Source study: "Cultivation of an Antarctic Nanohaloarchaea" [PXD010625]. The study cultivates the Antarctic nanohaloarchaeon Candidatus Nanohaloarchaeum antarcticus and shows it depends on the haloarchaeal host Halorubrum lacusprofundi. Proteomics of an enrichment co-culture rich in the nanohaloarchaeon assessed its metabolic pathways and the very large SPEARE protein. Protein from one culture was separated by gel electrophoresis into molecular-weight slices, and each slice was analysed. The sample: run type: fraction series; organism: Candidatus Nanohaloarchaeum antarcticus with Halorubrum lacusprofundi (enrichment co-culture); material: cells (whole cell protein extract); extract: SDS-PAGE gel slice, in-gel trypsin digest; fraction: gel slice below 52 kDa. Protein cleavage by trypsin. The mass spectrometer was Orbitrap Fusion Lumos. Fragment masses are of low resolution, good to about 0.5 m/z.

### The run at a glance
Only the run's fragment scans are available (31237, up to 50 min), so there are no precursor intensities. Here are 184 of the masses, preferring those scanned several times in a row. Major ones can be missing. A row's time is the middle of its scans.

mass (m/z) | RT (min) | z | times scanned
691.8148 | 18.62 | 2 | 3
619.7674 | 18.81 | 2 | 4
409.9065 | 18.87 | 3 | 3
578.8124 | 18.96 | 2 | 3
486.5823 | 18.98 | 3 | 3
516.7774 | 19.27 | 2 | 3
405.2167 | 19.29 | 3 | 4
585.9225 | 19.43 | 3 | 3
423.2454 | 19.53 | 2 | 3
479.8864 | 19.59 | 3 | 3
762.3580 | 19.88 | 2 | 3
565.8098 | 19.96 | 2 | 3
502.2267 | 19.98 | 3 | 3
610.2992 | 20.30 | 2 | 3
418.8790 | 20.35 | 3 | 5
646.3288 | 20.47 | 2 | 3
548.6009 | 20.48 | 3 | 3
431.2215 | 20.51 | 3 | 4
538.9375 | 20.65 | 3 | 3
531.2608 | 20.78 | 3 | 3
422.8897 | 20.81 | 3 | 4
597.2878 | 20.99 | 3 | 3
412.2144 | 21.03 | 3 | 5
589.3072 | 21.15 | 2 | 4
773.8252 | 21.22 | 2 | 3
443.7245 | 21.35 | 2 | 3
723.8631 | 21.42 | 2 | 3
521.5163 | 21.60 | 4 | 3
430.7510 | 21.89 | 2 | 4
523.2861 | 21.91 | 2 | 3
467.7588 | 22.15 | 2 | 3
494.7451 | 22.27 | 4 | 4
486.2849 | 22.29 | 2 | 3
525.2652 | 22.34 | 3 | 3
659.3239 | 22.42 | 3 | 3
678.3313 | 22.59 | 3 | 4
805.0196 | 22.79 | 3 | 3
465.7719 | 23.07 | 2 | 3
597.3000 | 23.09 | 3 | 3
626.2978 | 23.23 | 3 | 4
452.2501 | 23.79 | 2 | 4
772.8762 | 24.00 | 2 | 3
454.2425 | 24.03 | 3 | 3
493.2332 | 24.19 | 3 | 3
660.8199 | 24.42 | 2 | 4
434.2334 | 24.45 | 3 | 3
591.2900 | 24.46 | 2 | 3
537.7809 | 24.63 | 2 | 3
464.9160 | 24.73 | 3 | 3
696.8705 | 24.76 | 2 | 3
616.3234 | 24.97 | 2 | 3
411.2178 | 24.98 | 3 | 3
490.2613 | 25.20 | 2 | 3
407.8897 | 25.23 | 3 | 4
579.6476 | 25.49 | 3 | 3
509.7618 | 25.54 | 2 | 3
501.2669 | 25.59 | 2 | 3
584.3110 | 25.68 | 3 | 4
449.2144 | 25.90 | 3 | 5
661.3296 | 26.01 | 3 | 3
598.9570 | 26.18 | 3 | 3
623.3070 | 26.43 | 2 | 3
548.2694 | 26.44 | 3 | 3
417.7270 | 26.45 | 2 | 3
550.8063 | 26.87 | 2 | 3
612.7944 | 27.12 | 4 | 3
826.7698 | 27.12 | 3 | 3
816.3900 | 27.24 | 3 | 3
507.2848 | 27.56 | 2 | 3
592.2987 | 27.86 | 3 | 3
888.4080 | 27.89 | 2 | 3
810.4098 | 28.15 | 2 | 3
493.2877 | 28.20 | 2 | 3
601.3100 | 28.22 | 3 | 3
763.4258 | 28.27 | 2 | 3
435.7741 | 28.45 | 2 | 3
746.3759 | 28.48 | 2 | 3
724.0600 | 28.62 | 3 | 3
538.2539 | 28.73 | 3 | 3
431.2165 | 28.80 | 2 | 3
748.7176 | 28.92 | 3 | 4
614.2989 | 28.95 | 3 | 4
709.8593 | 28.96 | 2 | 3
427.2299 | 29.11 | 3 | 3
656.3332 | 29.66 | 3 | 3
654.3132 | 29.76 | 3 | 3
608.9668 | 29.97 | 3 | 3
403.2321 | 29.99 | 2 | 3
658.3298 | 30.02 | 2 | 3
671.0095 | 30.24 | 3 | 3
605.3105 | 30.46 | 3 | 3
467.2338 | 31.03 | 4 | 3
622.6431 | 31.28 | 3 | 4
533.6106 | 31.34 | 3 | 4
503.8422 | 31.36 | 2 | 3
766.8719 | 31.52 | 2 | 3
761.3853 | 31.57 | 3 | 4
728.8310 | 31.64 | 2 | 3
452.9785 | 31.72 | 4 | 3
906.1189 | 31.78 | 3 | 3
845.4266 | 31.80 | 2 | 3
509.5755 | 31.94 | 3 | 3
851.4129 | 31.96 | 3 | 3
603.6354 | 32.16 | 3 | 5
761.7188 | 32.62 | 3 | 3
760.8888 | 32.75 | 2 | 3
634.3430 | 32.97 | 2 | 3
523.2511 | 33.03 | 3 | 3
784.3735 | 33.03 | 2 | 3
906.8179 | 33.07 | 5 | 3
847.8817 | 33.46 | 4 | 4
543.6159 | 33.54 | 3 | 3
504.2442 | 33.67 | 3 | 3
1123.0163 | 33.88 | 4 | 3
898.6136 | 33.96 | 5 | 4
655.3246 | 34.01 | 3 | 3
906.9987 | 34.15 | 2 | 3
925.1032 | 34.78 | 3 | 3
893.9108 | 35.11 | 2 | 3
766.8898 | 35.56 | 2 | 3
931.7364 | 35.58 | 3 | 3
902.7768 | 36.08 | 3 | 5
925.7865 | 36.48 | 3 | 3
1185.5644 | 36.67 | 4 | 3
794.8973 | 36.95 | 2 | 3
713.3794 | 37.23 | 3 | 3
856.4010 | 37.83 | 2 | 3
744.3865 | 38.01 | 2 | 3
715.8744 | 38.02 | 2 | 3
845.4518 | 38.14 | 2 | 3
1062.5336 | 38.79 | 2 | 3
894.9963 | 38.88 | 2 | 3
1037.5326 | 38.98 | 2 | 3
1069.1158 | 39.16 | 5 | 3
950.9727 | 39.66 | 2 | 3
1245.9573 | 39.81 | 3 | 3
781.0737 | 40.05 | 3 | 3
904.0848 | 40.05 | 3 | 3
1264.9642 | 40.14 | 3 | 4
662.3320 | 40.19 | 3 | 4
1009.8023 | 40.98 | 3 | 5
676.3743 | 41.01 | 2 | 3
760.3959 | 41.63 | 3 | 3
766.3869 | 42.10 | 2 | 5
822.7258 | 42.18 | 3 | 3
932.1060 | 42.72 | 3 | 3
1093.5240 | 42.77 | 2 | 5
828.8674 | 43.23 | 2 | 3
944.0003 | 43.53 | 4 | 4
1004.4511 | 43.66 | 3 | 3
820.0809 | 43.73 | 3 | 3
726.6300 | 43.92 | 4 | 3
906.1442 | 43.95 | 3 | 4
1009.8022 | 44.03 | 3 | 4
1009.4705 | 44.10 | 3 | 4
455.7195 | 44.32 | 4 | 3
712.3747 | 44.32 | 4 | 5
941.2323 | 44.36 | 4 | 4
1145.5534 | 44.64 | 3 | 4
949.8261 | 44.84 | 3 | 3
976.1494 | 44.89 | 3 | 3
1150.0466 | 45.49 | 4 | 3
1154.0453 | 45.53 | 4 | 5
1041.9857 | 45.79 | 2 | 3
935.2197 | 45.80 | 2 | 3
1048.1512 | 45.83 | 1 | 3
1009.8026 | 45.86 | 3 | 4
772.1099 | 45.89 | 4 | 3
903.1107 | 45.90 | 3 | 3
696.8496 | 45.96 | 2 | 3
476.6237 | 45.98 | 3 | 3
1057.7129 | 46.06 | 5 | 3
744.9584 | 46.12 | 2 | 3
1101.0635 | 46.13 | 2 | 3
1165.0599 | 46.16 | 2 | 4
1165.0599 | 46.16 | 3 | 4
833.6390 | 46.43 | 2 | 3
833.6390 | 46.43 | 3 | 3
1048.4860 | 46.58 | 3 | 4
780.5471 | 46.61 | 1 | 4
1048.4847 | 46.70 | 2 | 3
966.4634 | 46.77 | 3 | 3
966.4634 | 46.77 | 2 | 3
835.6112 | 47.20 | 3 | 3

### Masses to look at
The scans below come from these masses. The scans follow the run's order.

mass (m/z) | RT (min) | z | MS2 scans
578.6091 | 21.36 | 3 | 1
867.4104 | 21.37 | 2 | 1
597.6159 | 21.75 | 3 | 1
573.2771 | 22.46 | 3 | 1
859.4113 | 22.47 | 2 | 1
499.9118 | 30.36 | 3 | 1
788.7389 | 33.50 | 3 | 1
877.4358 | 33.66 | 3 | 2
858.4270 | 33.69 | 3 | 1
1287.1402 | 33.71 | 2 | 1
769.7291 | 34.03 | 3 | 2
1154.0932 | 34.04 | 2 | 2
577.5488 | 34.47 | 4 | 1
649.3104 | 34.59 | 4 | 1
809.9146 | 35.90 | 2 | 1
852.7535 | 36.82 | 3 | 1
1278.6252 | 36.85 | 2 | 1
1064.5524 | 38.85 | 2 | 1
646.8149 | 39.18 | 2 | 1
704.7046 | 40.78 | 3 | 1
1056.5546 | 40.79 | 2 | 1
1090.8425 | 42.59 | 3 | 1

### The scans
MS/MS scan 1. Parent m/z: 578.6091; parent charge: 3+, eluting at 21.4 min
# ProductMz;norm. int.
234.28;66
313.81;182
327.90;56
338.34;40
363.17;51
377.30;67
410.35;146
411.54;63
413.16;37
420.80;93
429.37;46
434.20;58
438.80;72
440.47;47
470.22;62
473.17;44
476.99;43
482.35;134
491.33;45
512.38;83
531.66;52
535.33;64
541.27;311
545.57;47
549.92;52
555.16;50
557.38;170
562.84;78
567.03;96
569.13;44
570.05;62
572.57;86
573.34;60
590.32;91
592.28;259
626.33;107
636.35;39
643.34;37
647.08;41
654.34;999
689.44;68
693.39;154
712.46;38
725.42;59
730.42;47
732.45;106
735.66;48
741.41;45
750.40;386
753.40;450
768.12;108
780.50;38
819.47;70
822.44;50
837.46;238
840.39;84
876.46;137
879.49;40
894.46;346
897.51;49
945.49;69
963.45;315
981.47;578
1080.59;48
Proposed peptide: M[+15.9949]GHAGAIVSGSGTGTAESK, probability 0.99
Interpreted peaks: y2 (234.28) | y3 (363.17) | y4 (434.20) | y5 (535.33) | y6 (592.28) | y7 (693.39) | y8 (750.40) | y9 (837.46) | y10 (894.46) | y11 (981.47) | y11^2+ (491.33) | y12 (1080.59) | b4 (413.16) | b5 (470.22) | b6 (541.27) | b7 (654.34) | b8 (753.40) | b8^2+ (377.30) | b9 (840.39) | b9^2+ (420.80) | b10 (897.51) | y8-H2O (732.45) | y9-H2O^2+ (410.35) | y10-H2O (876.46) | y11-H2O^2+ (482.35) | b7-H2O (636.35) | b9-H2O (822.44) | b10-H2O (879.49) | b12-H2O^2+ (512.38) | a7 (626.33) | a8 (725.42)

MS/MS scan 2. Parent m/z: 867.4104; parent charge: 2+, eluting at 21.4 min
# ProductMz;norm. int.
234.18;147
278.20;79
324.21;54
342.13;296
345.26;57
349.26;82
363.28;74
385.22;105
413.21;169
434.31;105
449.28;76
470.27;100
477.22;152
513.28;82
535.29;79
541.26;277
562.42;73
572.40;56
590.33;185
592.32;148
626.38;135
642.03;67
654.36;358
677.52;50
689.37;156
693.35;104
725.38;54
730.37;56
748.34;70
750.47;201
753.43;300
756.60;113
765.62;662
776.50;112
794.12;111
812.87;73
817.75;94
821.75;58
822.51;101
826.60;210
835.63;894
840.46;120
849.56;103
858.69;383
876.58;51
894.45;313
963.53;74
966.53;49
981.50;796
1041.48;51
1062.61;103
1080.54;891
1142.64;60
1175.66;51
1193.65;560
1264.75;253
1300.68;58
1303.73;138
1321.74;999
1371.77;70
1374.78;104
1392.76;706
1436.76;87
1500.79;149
The same neutral mass as scan 1, in a different charge state and at about the same time. Recurring here: scan 1's y4, y5, y6, y7, y8, y10, y11 and y12.
Proposed peptide: M[+15.9949]GHAGAIVSGSGTGTAESK, probability 0.98
Interpreted peaks: y2 (234.18) | y3 (363.28) | y4 (434.31) | y5 (535.29) | y6 (592.32) | y7 (693.35) | y8 (750.47) | y10 (894.45) | y11 (981.50) | y12 (1080.54) | y13 (1193.65) | y14 (1264.75) | y15 (1321.74) | y16 (1392.76) | y17^2+ (765.62) | y18^2+ (794.12) | b3 (342.13) | b4 (413.21) | b5 (470.27) | b6 (541.26) | b7 (654.36) | b8 (753.43) | b9 (840.46) | b10^2+ (449.28) | b12 (1041.48) | b13 (1142.64) | b15 (1300.68) | b16 (1371.77) | b17 (1500.79) | y3-H2O (345.26) | y10-H2O (876.58) | y11-H2O (963.53) | y12-H2O (1062.61) | y13-H2O (1175.66) | y15-H2O (1303.73) | y16-H2O (1374.78) | y17-H2O^2+ (756.60) | b3-H2O (324.21) | b9-H2O (822.51) | b11-H2O (966.53) | a4 (385.22) | a6 (513.28) | a7 (626.38) | a8 (725.38) | parent-H2O^2+ (858.69)

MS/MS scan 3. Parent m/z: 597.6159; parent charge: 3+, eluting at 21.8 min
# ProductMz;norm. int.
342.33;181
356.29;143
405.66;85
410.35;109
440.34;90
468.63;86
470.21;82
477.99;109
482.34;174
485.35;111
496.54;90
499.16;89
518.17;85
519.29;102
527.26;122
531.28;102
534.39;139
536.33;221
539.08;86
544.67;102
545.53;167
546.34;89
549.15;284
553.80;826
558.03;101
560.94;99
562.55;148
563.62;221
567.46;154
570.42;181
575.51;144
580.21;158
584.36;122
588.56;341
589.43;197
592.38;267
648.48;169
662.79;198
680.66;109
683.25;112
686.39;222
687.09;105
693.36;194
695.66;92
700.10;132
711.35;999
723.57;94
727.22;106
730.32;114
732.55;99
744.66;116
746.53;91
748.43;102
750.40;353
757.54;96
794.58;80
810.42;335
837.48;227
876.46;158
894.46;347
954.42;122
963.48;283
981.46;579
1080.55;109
Proposed peptide: M[+15.9949]GH[+57.0215]AGAIVSGSGTGTAESK, probability 0.45; or [+57.0215]-M[+15.9949]GHAGAIVSGSGTGTAESK, probability 0.25; or another sequence or form, probability 0.30
Interpreted peaks (best match): y6 (592.38) | y7 (693.36) | y8 (750.40) | y9 (837.48) | y10 (894.46) | y11 (981.46) | y12 (1080.55) | b4 (470.21) | b5 (527.26) | b7 (711.35) | b7^2+ (356.29) | b8 (810.42) | b10 (954.42) | b10^2+ (477.99) | y13-H2O^2+ (588.56)

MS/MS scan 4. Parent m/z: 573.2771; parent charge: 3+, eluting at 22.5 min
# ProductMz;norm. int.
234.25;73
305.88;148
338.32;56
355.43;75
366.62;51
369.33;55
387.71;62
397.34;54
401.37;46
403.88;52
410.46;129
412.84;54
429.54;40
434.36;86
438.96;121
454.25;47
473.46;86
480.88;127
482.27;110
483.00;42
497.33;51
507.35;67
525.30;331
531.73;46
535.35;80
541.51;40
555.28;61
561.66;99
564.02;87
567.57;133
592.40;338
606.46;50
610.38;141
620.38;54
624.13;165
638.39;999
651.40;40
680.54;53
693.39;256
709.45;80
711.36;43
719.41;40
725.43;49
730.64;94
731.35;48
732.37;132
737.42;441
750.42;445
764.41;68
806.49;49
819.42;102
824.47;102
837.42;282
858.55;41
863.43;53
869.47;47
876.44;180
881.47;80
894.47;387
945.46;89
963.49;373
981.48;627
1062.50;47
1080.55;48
Against scan 1, the neutral mass is about 16.00 Da lighter. Shared peaks include that scan's y4, y5, y7, y8, y9, y10, y11 and y12. Shifted by that mass: that scan's b4 to 397.34, b5 to 454.25, b6 to 525.30, b7 to 638.39, b8 to 737.42.
Proposed peptide: MGHAGAIVSGSGTGTAESK, probability 0.99
Interpreted peaks: y2 (234.25) | y4 (434.36) | y5 (535.35) | y7 (693.39) | y8 (750.42) | y9 (837.42) | y10 (894.47) | y11 (981.48) | y12 (1080.55) | b4 (397.34) | b5 (454.25) | b6 (525.30) | b7 (638.39) | b8 (737.42) | b9 (824.47) | b9^2+ (412.84) | b10 (881.47) | b13^2+ (564.02) | y8-H2O (732.37) | y9-H2O (819.42) | y9-H2O^2+ (410.46) | y10-H2O (876.44) | y10-H2O^2+ (438.96) | y11-H2O^2+ (482.27) | b6-H2O (507.35) | b7-H2O (620.38) | b8-H2O (719.41) | b9-H2O (806.49) | b10-H2O (863.43) | a6 (497.33) | a7 (610.38) | a8 (709.45) | y6 or b14^2+ (592.40) | parent-H2O^3+ (567.57)

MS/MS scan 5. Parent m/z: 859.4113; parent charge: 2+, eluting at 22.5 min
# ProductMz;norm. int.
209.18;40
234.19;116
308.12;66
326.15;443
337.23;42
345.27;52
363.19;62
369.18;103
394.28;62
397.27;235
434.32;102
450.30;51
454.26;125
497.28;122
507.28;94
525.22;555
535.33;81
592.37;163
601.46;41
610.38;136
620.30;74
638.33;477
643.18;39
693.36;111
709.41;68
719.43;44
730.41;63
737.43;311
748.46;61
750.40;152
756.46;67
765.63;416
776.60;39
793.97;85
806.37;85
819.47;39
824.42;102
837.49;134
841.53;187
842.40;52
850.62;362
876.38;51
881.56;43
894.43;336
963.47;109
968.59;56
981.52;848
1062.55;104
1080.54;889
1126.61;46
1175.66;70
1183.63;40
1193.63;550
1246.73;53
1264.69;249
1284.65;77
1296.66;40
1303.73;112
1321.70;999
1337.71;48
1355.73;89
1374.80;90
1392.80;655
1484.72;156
Same neutral mass as scan 4, at another charge and at about the same time. The peaks in common include scan 4's y4, y5, y7, y8, y9, y10, y11 and y12.
Proposed peptide: MGHAGAIVSGSGTGTAESK, probability 0.99
Interpreted peaks: y2 (234.19) | y3 (363.19) | y4 (434.32) | y5 (535.33) | y6 (592.37) | y7 (693.36) | y8 (750.40) | y9 (837.49) | y10 (894.43) | y11 (981.52) | y12 (1080.54) | y13 (1193.63) | y14 (1264.69) | y15 (1321.70) | y16 (1392.80) | y17^2+ (765.63) | y18^2+ (793.97) | b3 (326.15) | b4 (397.27) | b5 (454.26) | b6 (525.22) | b7 (638.33) | b8 (737.43) | b9 (824.42) | b10 (881.56) | b11 (968.59) | b13 (1126.61) | b14 (1183.63) | b15 (1284.65) | b16 (1355.73) | b17 (1484.72) | y3-H2O (345.27) | y9-H2O (819.47) | y10-H2O (876.38) | y11-H2O (963.47) | y12-H2O (1062.55) | y13-H2O (1175.66) | y14-H2O (1246.73) | y15-H2O (1303.73) | y16-H2O (1374.80) | y17-H2O^2+ (756.46) | b3-H2O (308.12) | b6-H2O (507.28) | b7-H2O (620.30) | b8-H2O (719.43) | b9-H2O (806.37) | b16-H2O (1337.71) | a4 (369.18) | a6 (497.28) | a7 (610.38) | a8 (709.41) | parent-H2O^2+ (850.62)

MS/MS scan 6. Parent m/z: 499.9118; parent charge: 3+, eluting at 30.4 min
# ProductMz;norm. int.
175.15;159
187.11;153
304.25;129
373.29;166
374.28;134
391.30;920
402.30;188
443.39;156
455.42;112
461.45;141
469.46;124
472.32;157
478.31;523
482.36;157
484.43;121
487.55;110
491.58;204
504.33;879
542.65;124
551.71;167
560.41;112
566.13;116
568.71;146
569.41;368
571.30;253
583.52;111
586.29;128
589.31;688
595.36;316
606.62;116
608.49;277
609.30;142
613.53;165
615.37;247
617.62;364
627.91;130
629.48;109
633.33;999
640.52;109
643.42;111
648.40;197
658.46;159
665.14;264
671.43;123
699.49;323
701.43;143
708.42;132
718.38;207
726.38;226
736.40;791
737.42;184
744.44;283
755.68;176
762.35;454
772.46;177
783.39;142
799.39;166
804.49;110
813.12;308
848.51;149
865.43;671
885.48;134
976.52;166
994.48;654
Proposed peptide: KPFESFEELSER, probability 0.99
Interpreted peaks: y1 (175.15) | y2 (304.25) | y3 (391.30) | y4 (504.33) | y5 (633.33) | y6 (762.35) | y7^2+ (455.42) | b3 (373.29) | b3^2+ (187.11) | b5 (589.31) | b6 (736.40) | b7 (865.43) | b8 (994.48) | y5-H2O (615.37) | b5-H2O (571.30) | b6-H2O (718.38) | b6 iso1 (737.42)

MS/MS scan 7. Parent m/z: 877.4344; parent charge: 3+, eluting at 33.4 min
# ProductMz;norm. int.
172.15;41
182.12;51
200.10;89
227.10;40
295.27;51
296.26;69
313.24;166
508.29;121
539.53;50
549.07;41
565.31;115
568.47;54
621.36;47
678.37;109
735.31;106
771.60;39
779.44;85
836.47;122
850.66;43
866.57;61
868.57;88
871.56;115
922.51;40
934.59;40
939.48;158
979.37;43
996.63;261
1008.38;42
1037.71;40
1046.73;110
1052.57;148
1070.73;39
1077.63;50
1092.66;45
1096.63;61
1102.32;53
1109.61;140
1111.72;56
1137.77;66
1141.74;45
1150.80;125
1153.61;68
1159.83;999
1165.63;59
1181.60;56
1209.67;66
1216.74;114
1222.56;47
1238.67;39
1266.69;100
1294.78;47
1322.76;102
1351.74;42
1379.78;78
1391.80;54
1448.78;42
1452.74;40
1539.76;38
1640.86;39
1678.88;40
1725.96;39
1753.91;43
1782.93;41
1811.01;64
Proposed peptide: unassigned

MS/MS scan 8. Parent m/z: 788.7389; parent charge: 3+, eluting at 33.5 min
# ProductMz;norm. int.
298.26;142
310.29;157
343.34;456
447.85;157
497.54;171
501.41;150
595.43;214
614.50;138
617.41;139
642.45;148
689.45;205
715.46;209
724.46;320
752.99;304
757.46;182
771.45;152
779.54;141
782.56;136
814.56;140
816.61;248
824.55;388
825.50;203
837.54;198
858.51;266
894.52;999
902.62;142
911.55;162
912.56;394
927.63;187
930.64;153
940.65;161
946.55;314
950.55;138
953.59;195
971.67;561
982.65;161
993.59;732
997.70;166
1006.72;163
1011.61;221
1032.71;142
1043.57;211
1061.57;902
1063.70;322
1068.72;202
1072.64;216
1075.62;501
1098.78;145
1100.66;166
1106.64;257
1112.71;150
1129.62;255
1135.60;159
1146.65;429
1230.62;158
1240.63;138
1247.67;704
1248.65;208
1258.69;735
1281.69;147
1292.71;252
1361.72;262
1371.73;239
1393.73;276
Proposed peptide: KLED[+57.0215]VDTITGEIVGIEHDPAR, probability 0.55; or KLE[+57.0215]DVDTITGEIVGIEHDPAR, probability 0.15; or [+57.0215]-KLEDVDTITGEIVGIEHDPAR, probability 0.10; or another sequence or form, probability 0.20
Interpreted peaks (best match): y5 (595.43) | y5^2+ (298.26) | y6 (724.46) | y7 (837.54) | y8 (894.52) | y8^2+ (447.85) | y9 (993.59) | y10 (1106.64) | y12 (1292.71) | y13 (1393.73) | y17^2+ (911.55) | y18^2+ (997.70) | b5 (642.45) | b6 (757.46) | b7 (858.51) | b8 (971.67) | b9 (1072.64) | b10 (1129.62) | b11 (1258.69) | b12 (1371.73) | b18^2+ (1011.61) | b8-H2O (953.59) | b11-H2O (1240.63) | y3 or a3 (343.34)

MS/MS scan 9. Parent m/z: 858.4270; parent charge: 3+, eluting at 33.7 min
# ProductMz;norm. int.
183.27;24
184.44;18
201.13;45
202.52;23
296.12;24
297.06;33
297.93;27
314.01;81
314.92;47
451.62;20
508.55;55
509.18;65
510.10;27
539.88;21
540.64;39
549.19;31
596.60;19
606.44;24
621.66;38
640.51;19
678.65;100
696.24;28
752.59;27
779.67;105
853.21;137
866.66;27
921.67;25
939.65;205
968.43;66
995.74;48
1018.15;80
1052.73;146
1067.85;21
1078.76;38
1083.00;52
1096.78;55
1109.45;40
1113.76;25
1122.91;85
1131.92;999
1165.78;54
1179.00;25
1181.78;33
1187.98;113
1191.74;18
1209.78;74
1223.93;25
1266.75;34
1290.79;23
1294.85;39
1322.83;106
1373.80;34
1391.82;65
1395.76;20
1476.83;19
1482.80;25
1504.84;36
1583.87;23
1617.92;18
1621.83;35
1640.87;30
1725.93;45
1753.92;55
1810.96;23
Proposed peptide: QALPEVGRTPEETLLC[+57.0215]TGIGC[+57.0215]SGK, probability 0.99
Interpreted peaks: y5 (508.55) | y7 (678.65) | y8 (779.67) | y9 (939.65) | y10 (1052.73) | y11 (1165.78) | y12 (1266.75) | y13 (1395.76) | y19^2+ (1018.15) | y20^2+ (1083.00) | y22^2+ (1187.98) | y9-H2O (921.67) | b2-NH3 (183.27) | b13-H2O^2+ (696.24) | b14-H2O^2+ (752.59)

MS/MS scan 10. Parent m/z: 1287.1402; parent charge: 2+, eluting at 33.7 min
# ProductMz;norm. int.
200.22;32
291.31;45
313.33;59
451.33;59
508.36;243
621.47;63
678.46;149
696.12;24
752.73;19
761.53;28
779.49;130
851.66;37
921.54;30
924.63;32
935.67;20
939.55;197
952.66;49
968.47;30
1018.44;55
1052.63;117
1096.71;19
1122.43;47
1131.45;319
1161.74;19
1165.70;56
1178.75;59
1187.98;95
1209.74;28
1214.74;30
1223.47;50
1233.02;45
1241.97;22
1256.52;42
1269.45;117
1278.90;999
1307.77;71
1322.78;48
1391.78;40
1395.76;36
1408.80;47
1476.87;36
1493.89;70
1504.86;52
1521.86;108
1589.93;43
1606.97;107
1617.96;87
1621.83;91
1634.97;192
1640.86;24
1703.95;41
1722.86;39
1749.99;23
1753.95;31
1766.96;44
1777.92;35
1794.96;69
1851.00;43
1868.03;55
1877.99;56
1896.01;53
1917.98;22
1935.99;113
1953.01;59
The same neutral mass as scan 9, at another charge and at about the same time. Recurring here: scan 9's y5, y8, y9, y10, y11, y13 and y22^2+.
Proposed peptide: QALPEVGRTPEETLLC[+57.0215]TGIGC[+57.0215]SGK, probability 0.99
Interpreted peaks: y3 (291.31) | y4 (451.33) | y5 (508.36) | y8 (779.49) | y9 (939.55) | y10 (1052.63) | y11 (1165.70) | y13 (1395.76) | y15 (1621.83) | y16 (1722.86) | y18 (1935.99) | y21^2+ (1131.45) | y22^2+ (1187.98) | y23^2+ (1223.47) | b2 (200.22) | b3 (313.33) | b8 (851.66) | b9 (952.66) | b11 (1178.75) | b12 (1307.77) | b13 (1408.80) | b14 (1521.86) | b15 (1634.97) | b16 (1794.96) | b17 (1896.01) | b18 (1953.01) | y9-H2O (921.54) | y18-H2O (1917.98) | b9-NH3 (935.67) | b11-NH3 (1161.74) | b13-NH3 (1391.78) | b14-NH3 (1504.86) | b15-NH3 (1617.96) | b16-NH3 (1777.92) | b17-H2O (1877.99) | a9 (924.63) | a14 (1493.89) | a15 (1606.97) | a16 (1766.96) | a17 (1868.03) | y7 or b7-NH3 (678.46)

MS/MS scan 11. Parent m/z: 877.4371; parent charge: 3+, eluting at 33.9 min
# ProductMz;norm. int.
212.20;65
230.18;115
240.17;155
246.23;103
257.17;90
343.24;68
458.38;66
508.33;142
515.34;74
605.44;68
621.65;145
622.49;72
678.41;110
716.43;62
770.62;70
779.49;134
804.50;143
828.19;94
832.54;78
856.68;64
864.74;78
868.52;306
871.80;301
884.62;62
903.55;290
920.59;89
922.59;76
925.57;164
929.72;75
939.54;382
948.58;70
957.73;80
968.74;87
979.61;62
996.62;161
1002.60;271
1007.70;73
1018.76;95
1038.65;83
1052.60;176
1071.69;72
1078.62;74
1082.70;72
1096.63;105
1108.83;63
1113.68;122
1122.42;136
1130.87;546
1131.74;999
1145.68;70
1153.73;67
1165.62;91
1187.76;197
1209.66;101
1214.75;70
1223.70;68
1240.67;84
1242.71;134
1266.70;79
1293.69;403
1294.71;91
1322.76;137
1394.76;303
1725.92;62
Against scan 10, the neutral mass is about 57.02 Da heavier. The peaks in common include that scan's y5, y8, y9, y10, y11 and y22^2+. Moved by the same mass: that scan's b2 to 257.17.
Proposed peptide: [+57.0215]-QALPEVGRTPEETLLC[+57.0215]TGIGC[+57.0215]SGK, probability 0.65; or another sequence or form, probability 0.35
Interpreted peaks: y5 (508.33) | y7 (678.41) | y8 (779.49) | y9 (939.54) | y10 (1052.60) | y11 (1165.62) | y12 (1266.70) | y18^2+ (968.74) | y20^2+ (1082.70) | y21^2+ (1130.87) | y22^2+ (1187.76) | b2 (257.17) | b23^2+ (1242.71) | b2-NH3 (240.17) | b18-H2O^2+ (996.62) | a10 (1078.62) | parent-H2O^3+ (871.80)

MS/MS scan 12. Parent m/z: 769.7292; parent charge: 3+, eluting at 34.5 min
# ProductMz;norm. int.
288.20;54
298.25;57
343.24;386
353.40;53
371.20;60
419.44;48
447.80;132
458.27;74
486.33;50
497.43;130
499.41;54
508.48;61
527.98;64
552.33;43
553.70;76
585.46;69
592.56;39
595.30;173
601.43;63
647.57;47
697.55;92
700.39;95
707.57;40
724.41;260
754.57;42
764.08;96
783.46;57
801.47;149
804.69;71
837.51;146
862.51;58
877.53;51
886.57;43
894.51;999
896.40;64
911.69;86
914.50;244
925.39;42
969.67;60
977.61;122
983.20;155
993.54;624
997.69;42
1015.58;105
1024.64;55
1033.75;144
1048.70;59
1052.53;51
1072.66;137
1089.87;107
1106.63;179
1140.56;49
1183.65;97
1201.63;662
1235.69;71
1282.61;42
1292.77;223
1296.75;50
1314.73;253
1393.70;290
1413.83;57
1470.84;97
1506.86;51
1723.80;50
Proposed peptide: KLEDVDTITGEIVGIEHDPAR, probability 0.99
Interpreted peaks: y3 (343.24) | y5 (595.30) | y5^2+ (298.25) | y6 (724.41) | y7 (837.51) | y7^2+ (419.44) | y8 (894.51) | y8^2+ (447.80) | y9 (993.54) | y9^2+ (497.43) | y10 (1106.63) | y10^2+ (553.70) | y11 (1235.69) | y12 (1292.77) | y13 (1393.70) | y13^2+ (697.55) | y14 (1506.86) | y15^2+ (804.69) | y17^2+ (911.69) | y19^2+ (1033.75) | y20^2+ (1089.87) | b3 (371.20) | b4 (486.33) | b5 (585.46) | b6 (700.39) | b7 (801.47) | b8 (914.50) | b9 (1015.58) | b9^2+ (508.48) | b10 (1072.66) | b11 (1201.63) | b11^2+ (601.43) | b12 (1314.73) | b13 (1413.83) | b13^2+ (707.57) | b14 (1470.84) | b17^2+ (925.39) | b18^2+ (983.20) | y8-NH3 (877.53) | y19-H2O^2+ (1024.64) | b10-H2O^2+ (527.98) | b11-H2O (1183.65) | b12-H2O (1296.75) | a8 (886.57) | parent-H2O^3+ (764.08)

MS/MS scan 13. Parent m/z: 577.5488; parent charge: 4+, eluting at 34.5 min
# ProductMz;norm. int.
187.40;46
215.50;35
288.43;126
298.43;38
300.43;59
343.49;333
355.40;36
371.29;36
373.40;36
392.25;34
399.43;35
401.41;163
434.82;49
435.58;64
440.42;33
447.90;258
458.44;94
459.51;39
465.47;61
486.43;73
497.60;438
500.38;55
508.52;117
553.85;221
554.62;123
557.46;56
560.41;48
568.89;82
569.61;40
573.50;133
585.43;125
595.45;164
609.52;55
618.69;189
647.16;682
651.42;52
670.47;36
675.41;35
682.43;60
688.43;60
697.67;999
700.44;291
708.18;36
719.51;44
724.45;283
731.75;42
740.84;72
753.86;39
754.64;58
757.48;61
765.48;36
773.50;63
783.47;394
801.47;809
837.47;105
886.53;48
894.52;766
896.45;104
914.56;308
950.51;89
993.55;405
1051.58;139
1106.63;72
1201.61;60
Same neutral mass as scan 12, in a different charge state and at about the same time. Recurring here: scan 12's y7, y8, y8^2+, y9, y9^2+, y10, y10^2+ and y13^2+.
Proposed peptide: KLEDVDTITGEIVGIEHDPAR, probability 0.99
Interpreted peaks: y5 (595.45) | y5^2+ (298.43) | y6 (724.45) | y7 (837.47) | y8 (894.52) | y8^2+ (447.90) | y9 (993.55) | y9^2+ (497.60) | y10 (1106.63) | y10^2+ (553.85) | y11^2+ (618.69) | y12^2+ (647.16) | y13^2+ (697.67) | b3 (371.29) | b4 (486.43) | b5 (585.43) | b6 (700.44) | b7 (801.47) | b7^2+ (401.41) | b8 (914.56) | b9^2+ (508.52) | b11 (1201.61) | b6-H2O (682.43) | a5 (557.46) | a7 (773.50) | a8 (886.53) | y3 or a3 (343.49) | b7-H2O or b15-H2O^2+ (783.47) | parent-H2O^4+ (573.50)

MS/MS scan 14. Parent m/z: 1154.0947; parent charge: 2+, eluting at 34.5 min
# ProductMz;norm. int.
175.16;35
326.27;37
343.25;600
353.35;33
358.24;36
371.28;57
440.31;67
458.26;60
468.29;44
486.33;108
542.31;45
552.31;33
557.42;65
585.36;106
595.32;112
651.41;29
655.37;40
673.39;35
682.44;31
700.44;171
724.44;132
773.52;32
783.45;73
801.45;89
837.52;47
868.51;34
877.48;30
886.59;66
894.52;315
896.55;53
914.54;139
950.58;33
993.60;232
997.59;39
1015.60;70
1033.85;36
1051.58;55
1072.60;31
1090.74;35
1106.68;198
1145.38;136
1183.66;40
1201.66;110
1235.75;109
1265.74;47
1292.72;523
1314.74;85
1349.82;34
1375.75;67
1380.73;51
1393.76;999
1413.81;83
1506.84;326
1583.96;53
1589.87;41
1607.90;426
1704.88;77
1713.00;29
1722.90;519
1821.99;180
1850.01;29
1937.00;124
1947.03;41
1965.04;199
The same neutral mass as scan 13, in a different charge state and at about the same time. Shared peaks include scan 13's b8, b11, y5, y6, y7, y8, y9 and y10.
Proposed peptide: KLEDVDTITGEIVGIEHDPAR, probability 0.99
Interpreted peaks: y1 (175.16) | y4 (458.26) | y5 (595.32) | y6 (724.44) | y7 (837.52) | y8 (894.52) | y9 (993.60) | y10 (1106.68) | y11 (1235.75) | y12 (1292.72) | y13 (1393.76) | y14 (1506.84) | y15 (1607.90) | y16 (1722.90) | y17 (1821.99) | y18 (1937.00) | y19^2+ (1033.85) | b3 (371.28) | b4 (486.33) | b5 (585.36) | b6 (700.44) | b7 (801.45) | b8 (914.54) | b9 (1015.60) | b10 (1072.60) | b11 (1201.66) | b12 (1314.74) | b13 (1413.81) | b15 (1583.96) | b16 (1713.00) | b17 (1850.01) | b18 (1965.04) | y3-NH3 (326.27) | y4-H2O (440.31) | y8-NH3 (877.48) | y13-H2O (1375.75) | y15-H2O (1589.87) | y16-H2O (1704.88) | b3-H2O (353.35) | b4-H2O (468.29) | b6-H2O (682.44) | b7-H2O (783.45) | b8-H2O (896.55) | b9-H2O (997.59) | b11-H2O (1183.66) | b18-H2O (1947.03) | a5 (557.42) | a7 (773.52) | a8 (886.59) | y3 or a3 (343.25) | parent-H2O^2+ (1145.38)

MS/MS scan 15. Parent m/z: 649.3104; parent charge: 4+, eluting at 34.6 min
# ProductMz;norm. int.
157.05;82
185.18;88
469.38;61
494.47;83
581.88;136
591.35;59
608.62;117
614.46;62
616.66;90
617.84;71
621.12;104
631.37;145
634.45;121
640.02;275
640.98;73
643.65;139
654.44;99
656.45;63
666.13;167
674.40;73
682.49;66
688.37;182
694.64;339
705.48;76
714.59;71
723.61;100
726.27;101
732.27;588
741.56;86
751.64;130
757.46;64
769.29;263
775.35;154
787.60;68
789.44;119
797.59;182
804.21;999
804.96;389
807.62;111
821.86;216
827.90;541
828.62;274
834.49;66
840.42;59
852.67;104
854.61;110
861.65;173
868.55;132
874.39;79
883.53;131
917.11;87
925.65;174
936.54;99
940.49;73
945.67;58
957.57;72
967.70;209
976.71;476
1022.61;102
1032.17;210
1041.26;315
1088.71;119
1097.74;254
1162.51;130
Proposed peptide: IASELETEEFDDIDRELERER, probability 0.95
Interpreted peaks: y7^2+ (494.47) | y9^2+ (608.62) | y10^2+ (666.13) | y11^2+ (723.61) | y13^2+ (861.65) | y15^2+ (976.71) | y16^2+ (1041.26) | y16^3+ (694.64) | y17^2+ (1097.74) | y17^3+ (732.27) | y18^2+ (1162.51) | y18^3+ (775.35) | y20^3+ (827.90) | b2 (185.18) | b20^3+ (807.62) | y11-H2O^2+ (714.59) | y14-H2O^2+ (917.11) | y16-H2O^2+ (1032.17) | y17-H2O^2+ (1088.71) | a2 or y1-H2O (157.05) | b7-H2O or y17-H2O^3+ (726.27) | b14^2+ or y19^3+ (804.21)

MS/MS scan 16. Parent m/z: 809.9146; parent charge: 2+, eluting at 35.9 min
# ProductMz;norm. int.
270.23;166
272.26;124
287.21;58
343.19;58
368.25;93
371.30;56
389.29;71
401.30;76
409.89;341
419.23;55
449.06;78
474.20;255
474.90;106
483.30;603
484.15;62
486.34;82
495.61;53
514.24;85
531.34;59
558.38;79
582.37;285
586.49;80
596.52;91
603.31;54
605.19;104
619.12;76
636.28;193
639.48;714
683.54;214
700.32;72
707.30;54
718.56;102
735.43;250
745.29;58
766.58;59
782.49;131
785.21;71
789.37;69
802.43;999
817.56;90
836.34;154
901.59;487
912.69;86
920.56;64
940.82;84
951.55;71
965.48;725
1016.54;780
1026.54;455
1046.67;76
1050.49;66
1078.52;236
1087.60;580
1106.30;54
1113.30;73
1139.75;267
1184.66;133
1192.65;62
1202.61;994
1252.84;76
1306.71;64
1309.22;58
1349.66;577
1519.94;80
Proposed peptide: VGLFDADVYGPNVPR, probability 0.99
Interpreted peaks: y2 (272.26) | y3 (371.30) | y5 (582.37) | y6 (639.48) | y7 (802.43) | y8 (901.59) | y9 (1016.54) | y10 (1087.60) | y11 (1202.61) | y12 (1349.66) | y14 (1519.94) | b3 (270.23) | b6 (603.31) | b7 (718.56) | b8 (817.56) | y11-H2O (1184.66) | b5-H2O (514.24) | b7-H2O (700.32) | a4 (389.29) | a8 (789.37)

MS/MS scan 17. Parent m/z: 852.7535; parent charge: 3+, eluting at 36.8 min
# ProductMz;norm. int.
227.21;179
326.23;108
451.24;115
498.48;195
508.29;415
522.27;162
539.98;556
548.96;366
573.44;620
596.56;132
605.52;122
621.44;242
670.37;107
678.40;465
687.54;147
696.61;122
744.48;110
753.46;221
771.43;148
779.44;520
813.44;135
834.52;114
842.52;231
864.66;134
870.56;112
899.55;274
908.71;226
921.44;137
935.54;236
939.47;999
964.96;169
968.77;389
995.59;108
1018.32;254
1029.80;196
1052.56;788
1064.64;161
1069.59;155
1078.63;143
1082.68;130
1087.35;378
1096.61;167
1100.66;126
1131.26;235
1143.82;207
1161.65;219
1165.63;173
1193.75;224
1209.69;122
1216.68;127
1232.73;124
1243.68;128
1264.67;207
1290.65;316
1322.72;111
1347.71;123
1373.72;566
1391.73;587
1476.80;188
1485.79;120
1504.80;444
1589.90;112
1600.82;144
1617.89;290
Against scan 9, this peptide measures about 17.02 Da lighter. Shared peaks include scan 9's y5, y8, y9, y10, y11, y19^2+ and y20^2+.
Proposed peptide: [-17.0265]-QALPEVGRTPEETLLC[+57.0215]TGIGC[+57.0215]SGK, probability 0.99
Interpreted peaks: y4 (451.24) | y5 (508.29) | y8 (779.44) | y9 (939.47) | y10 (1052.56) | y11 (1165.63) | y19^2+ (1018.32) | y20^2+ (1082.68) | y21^2+ (1131.26) | b5 (522.27) | b8 (834.52) | b9 (935.54) | b11 (1161.65) | b12 (1290.65) | b13 (1391.73) | b13^2+ (696.61) | b14 (1504.80) | b15 (1617.89) | y9-H2O (921.44) | b13-H2O (1373.72) | b13-H2O^2+ (687.54) | y6 or b6 (621.44) | y7 or b7 (678.40) | y18^2+ or b18^2+ (968.77)

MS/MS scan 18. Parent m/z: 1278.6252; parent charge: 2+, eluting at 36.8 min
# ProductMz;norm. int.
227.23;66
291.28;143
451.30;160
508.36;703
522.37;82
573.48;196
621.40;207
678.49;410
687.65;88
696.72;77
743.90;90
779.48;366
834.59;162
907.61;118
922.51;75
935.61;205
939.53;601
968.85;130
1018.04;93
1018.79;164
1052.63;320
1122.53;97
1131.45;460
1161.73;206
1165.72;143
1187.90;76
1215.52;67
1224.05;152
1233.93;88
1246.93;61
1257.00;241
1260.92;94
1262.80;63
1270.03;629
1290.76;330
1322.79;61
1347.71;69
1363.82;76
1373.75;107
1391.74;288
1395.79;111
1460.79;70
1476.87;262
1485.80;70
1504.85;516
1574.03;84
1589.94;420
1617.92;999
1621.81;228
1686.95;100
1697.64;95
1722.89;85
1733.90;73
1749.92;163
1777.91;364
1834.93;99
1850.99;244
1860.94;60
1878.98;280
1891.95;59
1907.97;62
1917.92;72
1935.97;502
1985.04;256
The same neutral mass as scan 17, in a different charge state and at about the same time. Recurring here: scan 17's y4, y5, y8, y9, y10, y11, y19^2+ and y21^2+.
Proposed peptide: [-17.0265]-QALPEVGRTPEETLLC[+57.0215]TGIGC[+57.0215]SGK, probability 0.99
Interpreted peaks: y3 (291.28) | y4 (451.30) | y5 (508.36) | y8 (779.48) | y9 (939.53) | y10 (1052.63) | y11 (1165.72) | y13 (1395.79) | y15 (1621.81) | y16 (1722.89) | y18 (1935.97) | y19^2+ (1018.04) | y21^2+ (1131.45) | y22^2+ (1187.90) | b5 (522.37) | b8 (834.59) | b9 (935.61) | b11 (1161.73) | b12 (1290.76) | b13 (1391.74) | b13^2+ (696.72) | b14 (1504.85) | b15 (1617.92) | b16 (1777.91) | y9-NH3 (922.51) | b13-H2O (1373.75) | a9 (907.61) | a12 (1262.80) | a13 (1363.82) | a14 (1476.87) | a15 (1589.94) | a17 (1850.99) | a18 (1907.97) | y6 or b6 (621.40) | y7 or b7 (678.49) | y18^2+ or b18^2+ (968.85) | y17 or b17 (1878.98) | parent-H2O^2+ (1270.03)

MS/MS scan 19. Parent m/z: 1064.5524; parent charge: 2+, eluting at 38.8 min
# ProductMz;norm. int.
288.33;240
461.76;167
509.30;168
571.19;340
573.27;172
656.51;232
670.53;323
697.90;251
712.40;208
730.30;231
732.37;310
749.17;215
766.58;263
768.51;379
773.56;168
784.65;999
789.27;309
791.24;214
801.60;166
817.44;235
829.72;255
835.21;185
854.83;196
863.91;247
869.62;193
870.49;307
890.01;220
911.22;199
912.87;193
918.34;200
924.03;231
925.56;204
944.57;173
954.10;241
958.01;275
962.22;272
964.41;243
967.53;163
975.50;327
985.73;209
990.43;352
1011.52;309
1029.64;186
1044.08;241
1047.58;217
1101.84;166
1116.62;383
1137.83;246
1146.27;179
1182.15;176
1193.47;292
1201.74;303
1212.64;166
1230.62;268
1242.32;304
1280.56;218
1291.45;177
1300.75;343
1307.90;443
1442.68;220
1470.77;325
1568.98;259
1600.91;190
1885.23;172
Proposed peptide: IAEDTGAVAVM[+15.9949]ALEAVPADIR, probability 0.90
Interpreted peaks: y2 (288.33) | y5 (571.19) | y6 (670.53) | y8 (870.49) | y11 (1201.74) | y12 (1300.75) | y14 (1470.77)

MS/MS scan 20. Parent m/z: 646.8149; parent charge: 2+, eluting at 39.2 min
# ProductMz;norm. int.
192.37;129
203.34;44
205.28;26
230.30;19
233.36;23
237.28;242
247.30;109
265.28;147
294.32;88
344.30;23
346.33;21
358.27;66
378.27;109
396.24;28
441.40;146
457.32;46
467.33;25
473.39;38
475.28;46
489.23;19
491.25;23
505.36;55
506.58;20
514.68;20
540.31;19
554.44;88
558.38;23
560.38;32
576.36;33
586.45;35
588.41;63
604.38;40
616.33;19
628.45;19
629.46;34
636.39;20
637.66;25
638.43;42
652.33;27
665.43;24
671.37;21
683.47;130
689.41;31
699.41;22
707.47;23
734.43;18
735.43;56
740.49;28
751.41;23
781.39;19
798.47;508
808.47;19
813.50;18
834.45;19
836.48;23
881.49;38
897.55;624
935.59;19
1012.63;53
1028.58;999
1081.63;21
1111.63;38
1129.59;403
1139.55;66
Proposed peptide: YTMVDELFFK, probability 0.99
Interpreted peaks: y2 (294.32) | y3 (441.40) | y4 (554.44) | y5 (683.47) | y6 (798.47) | y7 (897.55) | y8 (1028.58) | y9 (1129.59) | b2 (265.28) | b3 (396.24) | y5-H2O (665.43) | y9-H2O (1111.63) | b2-H2O (247.30) | b3-H2O (378.27) | b7-H2O (834.45) | a2 (237.28) | a4 (467.33)

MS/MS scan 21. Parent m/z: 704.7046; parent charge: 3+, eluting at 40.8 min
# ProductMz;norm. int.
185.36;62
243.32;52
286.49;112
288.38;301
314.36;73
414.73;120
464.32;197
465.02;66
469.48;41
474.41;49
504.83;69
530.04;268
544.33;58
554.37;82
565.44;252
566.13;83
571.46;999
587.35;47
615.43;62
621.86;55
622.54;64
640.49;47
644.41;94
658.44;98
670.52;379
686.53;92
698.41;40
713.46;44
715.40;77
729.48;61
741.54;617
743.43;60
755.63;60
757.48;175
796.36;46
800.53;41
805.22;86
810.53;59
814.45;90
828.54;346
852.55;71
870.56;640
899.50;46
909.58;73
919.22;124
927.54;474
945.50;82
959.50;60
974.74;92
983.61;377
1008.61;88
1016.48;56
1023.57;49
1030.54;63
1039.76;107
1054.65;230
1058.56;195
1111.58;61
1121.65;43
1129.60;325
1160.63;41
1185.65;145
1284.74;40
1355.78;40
Against scan 19, the neutral mass is about 16.00 Da lighter. The peaks in common include scan 19's y2, y5, y6 and y8. Shifted by that mass: that scan's y11 to 1185.65, y12 to 1284.74.
Proposed peptide: IAEDTGAVAVMALEAVPADIR, probability 0.99
Interpreted peaks: y2 (288.38) | y4 (474.41) | y5 (571.46) | y5^2+ (286.49) | y6 (670.52) | y7 (741.54) | y8 (870.56) | y9 (983.61) | y10 (1054.65) | y11 (1185.65) | y12 (1284.74) | y13 (1355.78) | b3 (314.36) | b6 (587.35) | b7 (658.44) | b8 (757.48) | b9 (828.54) | b9^2+ (414.73) | b10 (927.54) | b10^2+ (464.32) | b11 (1058.56) | b11^2+ (530.04) | b12 (1129.60) | b12^2+ (565.44) | b13^2+ (621.86) | b14^2+ (686.53) | y5-NH3 (554.37) | y8-H2O (852.55) | b9-H2O (810.53) | b10-H2O (909.58) | b12-H2O (1111.58) | a8 (729.48) | a9 (800.53)

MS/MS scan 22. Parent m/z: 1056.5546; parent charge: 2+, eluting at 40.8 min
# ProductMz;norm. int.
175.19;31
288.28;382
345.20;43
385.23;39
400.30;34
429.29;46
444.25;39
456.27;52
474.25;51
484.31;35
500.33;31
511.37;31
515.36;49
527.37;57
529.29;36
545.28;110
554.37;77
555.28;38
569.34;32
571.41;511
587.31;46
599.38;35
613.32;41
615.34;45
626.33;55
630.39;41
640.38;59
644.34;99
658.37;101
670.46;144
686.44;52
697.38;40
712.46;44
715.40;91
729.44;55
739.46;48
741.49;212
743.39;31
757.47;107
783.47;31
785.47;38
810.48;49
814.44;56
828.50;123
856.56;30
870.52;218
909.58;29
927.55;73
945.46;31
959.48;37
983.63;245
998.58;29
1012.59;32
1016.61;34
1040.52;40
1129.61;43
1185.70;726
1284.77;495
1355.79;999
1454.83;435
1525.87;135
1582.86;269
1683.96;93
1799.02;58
The same neutral mass as scan 21, at another charge and at about the same time. Recurring here: that scan's y5, y6, y7, y8, y9, y11, y12 and y13.
Proposed peptide: IAEDTGAVAVMALEAVPADIR, probability 0.99
Interpreted peaks: y1 (175.19) | y2 (288.28) | y4 (474.25) | y5 (571.41) | y6 (670.46) | y7 (741.49) | y8 (870.52) | y9 (983.63) | y11 (1185.70) | y12 (1284.77) | y13 (1355.79) | y14 (1454.83) | y15 (1525.87) | y16 (1582.86) | y17 (1683.96) | y18 (1799.02) | b4 (429.29) | b6 (587.31) | b7 (658.37) | b8 (757.47) | b9 (828.50) | b10 (927.55) | b12 (1129.61) | y3-H2O (385.23) | y4-H2O (456.27) | y5-NH3 (554.37) | b6-H2O (569.34) | b7-H2O (640.38) | b8-H2O (739.46) | b9-H2O (810.48) | b10-H2O (909.58) | b11-H2O (1040.52) | a7 (630.39) | a8 (729.44)

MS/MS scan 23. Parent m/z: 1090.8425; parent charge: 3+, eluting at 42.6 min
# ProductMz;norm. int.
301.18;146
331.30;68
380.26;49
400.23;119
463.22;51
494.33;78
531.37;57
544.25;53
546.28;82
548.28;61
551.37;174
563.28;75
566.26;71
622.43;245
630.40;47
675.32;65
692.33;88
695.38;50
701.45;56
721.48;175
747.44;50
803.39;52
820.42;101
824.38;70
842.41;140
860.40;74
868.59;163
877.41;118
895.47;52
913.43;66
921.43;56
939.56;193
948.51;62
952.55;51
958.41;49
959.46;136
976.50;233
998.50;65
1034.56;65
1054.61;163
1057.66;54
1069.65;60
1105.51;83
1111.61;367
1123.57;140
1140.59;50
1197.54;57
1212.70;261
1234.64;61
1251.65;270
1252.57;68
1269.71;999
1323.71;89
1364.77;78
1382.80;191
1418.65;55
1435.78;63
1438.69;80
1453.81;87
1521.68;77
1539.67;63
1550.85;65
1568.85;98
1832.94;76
Proposed peptide: NGEVYEQGVFEADTYDAIGTGDAFVAGYLAK, probability 0.99
Interpreted peaks: y3 (331.30) | y4 (494.33) | y5 (551.37) | y6 (622.43) | y7 (721.48) | y8 (868.59) | y9 (939.56) | y10 (1054.61) | y11 (1111.61) | y12 (1212.70) | y13 (1269.71) | y14 (1382.80) | y15 (1453.81) | y16 (1568.85) | y18 (1832.94) | y23^2+ (1197.54) | b3 (301.18) | b4 (400.23) | b5 (563.28) | b6 (692.33) | b7 (820.42) | b8 (877.41) | b9 (976.50) | b10 (1123.57) | b12 (1323.71) | b13 (1438.69) | b14 (1539.67) | y13-H2O (1251.65) | y14-H2O (1364.77) | y15-H2O (1435.78) | b5-NH3 (546.28) | b6-NH3 (675.32) | b7-NH3 (803.39) | b8-NH3 (860.40) | b9-H2O (958.41) | b9-NH3 (959.46) | b10-H2O (1105.51) | b11-H2O (1234.64) | b14-H2O (1521.68) | a9 (948.51)

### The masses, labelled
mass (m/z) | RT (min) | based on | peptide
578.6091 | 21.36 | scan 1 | M[+15.9949]GHAGAIVSGSGTGTAESK
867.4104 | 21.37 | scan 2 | M[+15.9949]GHAGAIVSGSGTGTAESK
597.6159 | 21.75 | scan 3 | M[+15.9949]GH[+57.0215]AGAIVSGSGTGTAESK (only a guess)
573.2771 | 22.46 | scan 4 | MGHAGAIVSGSGTGTAESK
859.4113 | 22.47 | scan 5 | MGHAGAIVSGSGTGTAESK
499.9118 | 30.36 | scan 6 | KPFESFEELSER
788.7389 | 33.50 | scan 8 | KLED[+57.0215]VDTITGEIVGIEHDPAR (uncertain)
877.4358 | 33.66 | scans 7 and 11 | [+57.0215]-QALPEVGRTPEETLLC[+57.0215]TGIGC[+57.0215]SGK (uncertain)
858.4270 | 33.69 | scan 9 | QALPEVGRTPEETLLC[+57.0215]TGIGC[+57.0215]SGK
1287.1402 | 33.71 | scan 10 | QALPEVGRTPEETLLC[+57.0215]TGIGC[+57.0215]SGK
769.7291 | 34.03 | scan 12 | KLEDVDTITGEIVGIEHDPAR
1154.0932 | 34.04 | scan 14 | KLEDVDTITGEIVGIEHDPAR
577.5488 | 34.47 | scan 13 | KLEDVDTITGEIVGIEHDPAR
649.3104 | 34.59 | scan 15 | IASELETEEFDDIDRELERER
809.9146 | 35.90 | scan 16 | VGLFDADVYGPNVPR
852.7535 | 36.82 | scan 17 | [-17.0265]-QALPEVGRTPEETLLC[+57.0215]TGIGC[+57.0215]SGK
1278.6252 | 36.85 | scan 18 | [-17.0265]-QALPEVGRTPEETLLC[+57.0215]TGIGC[+57.0215]SGK
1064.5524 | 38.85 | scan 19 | IAEDTGAVAVM[+15.9949]ALEAVPADIR
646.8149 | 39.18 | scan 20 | YTMVDELFFK
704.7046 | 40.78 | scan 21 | IAEDTGAVAVMALEAVPADIR
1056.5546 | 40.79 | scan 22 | IAEDTGAVAVMALEAVPADIR
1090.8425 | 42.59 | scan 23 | NGEVYEQGVFEADTYDAIGTGDAFVAGYLAK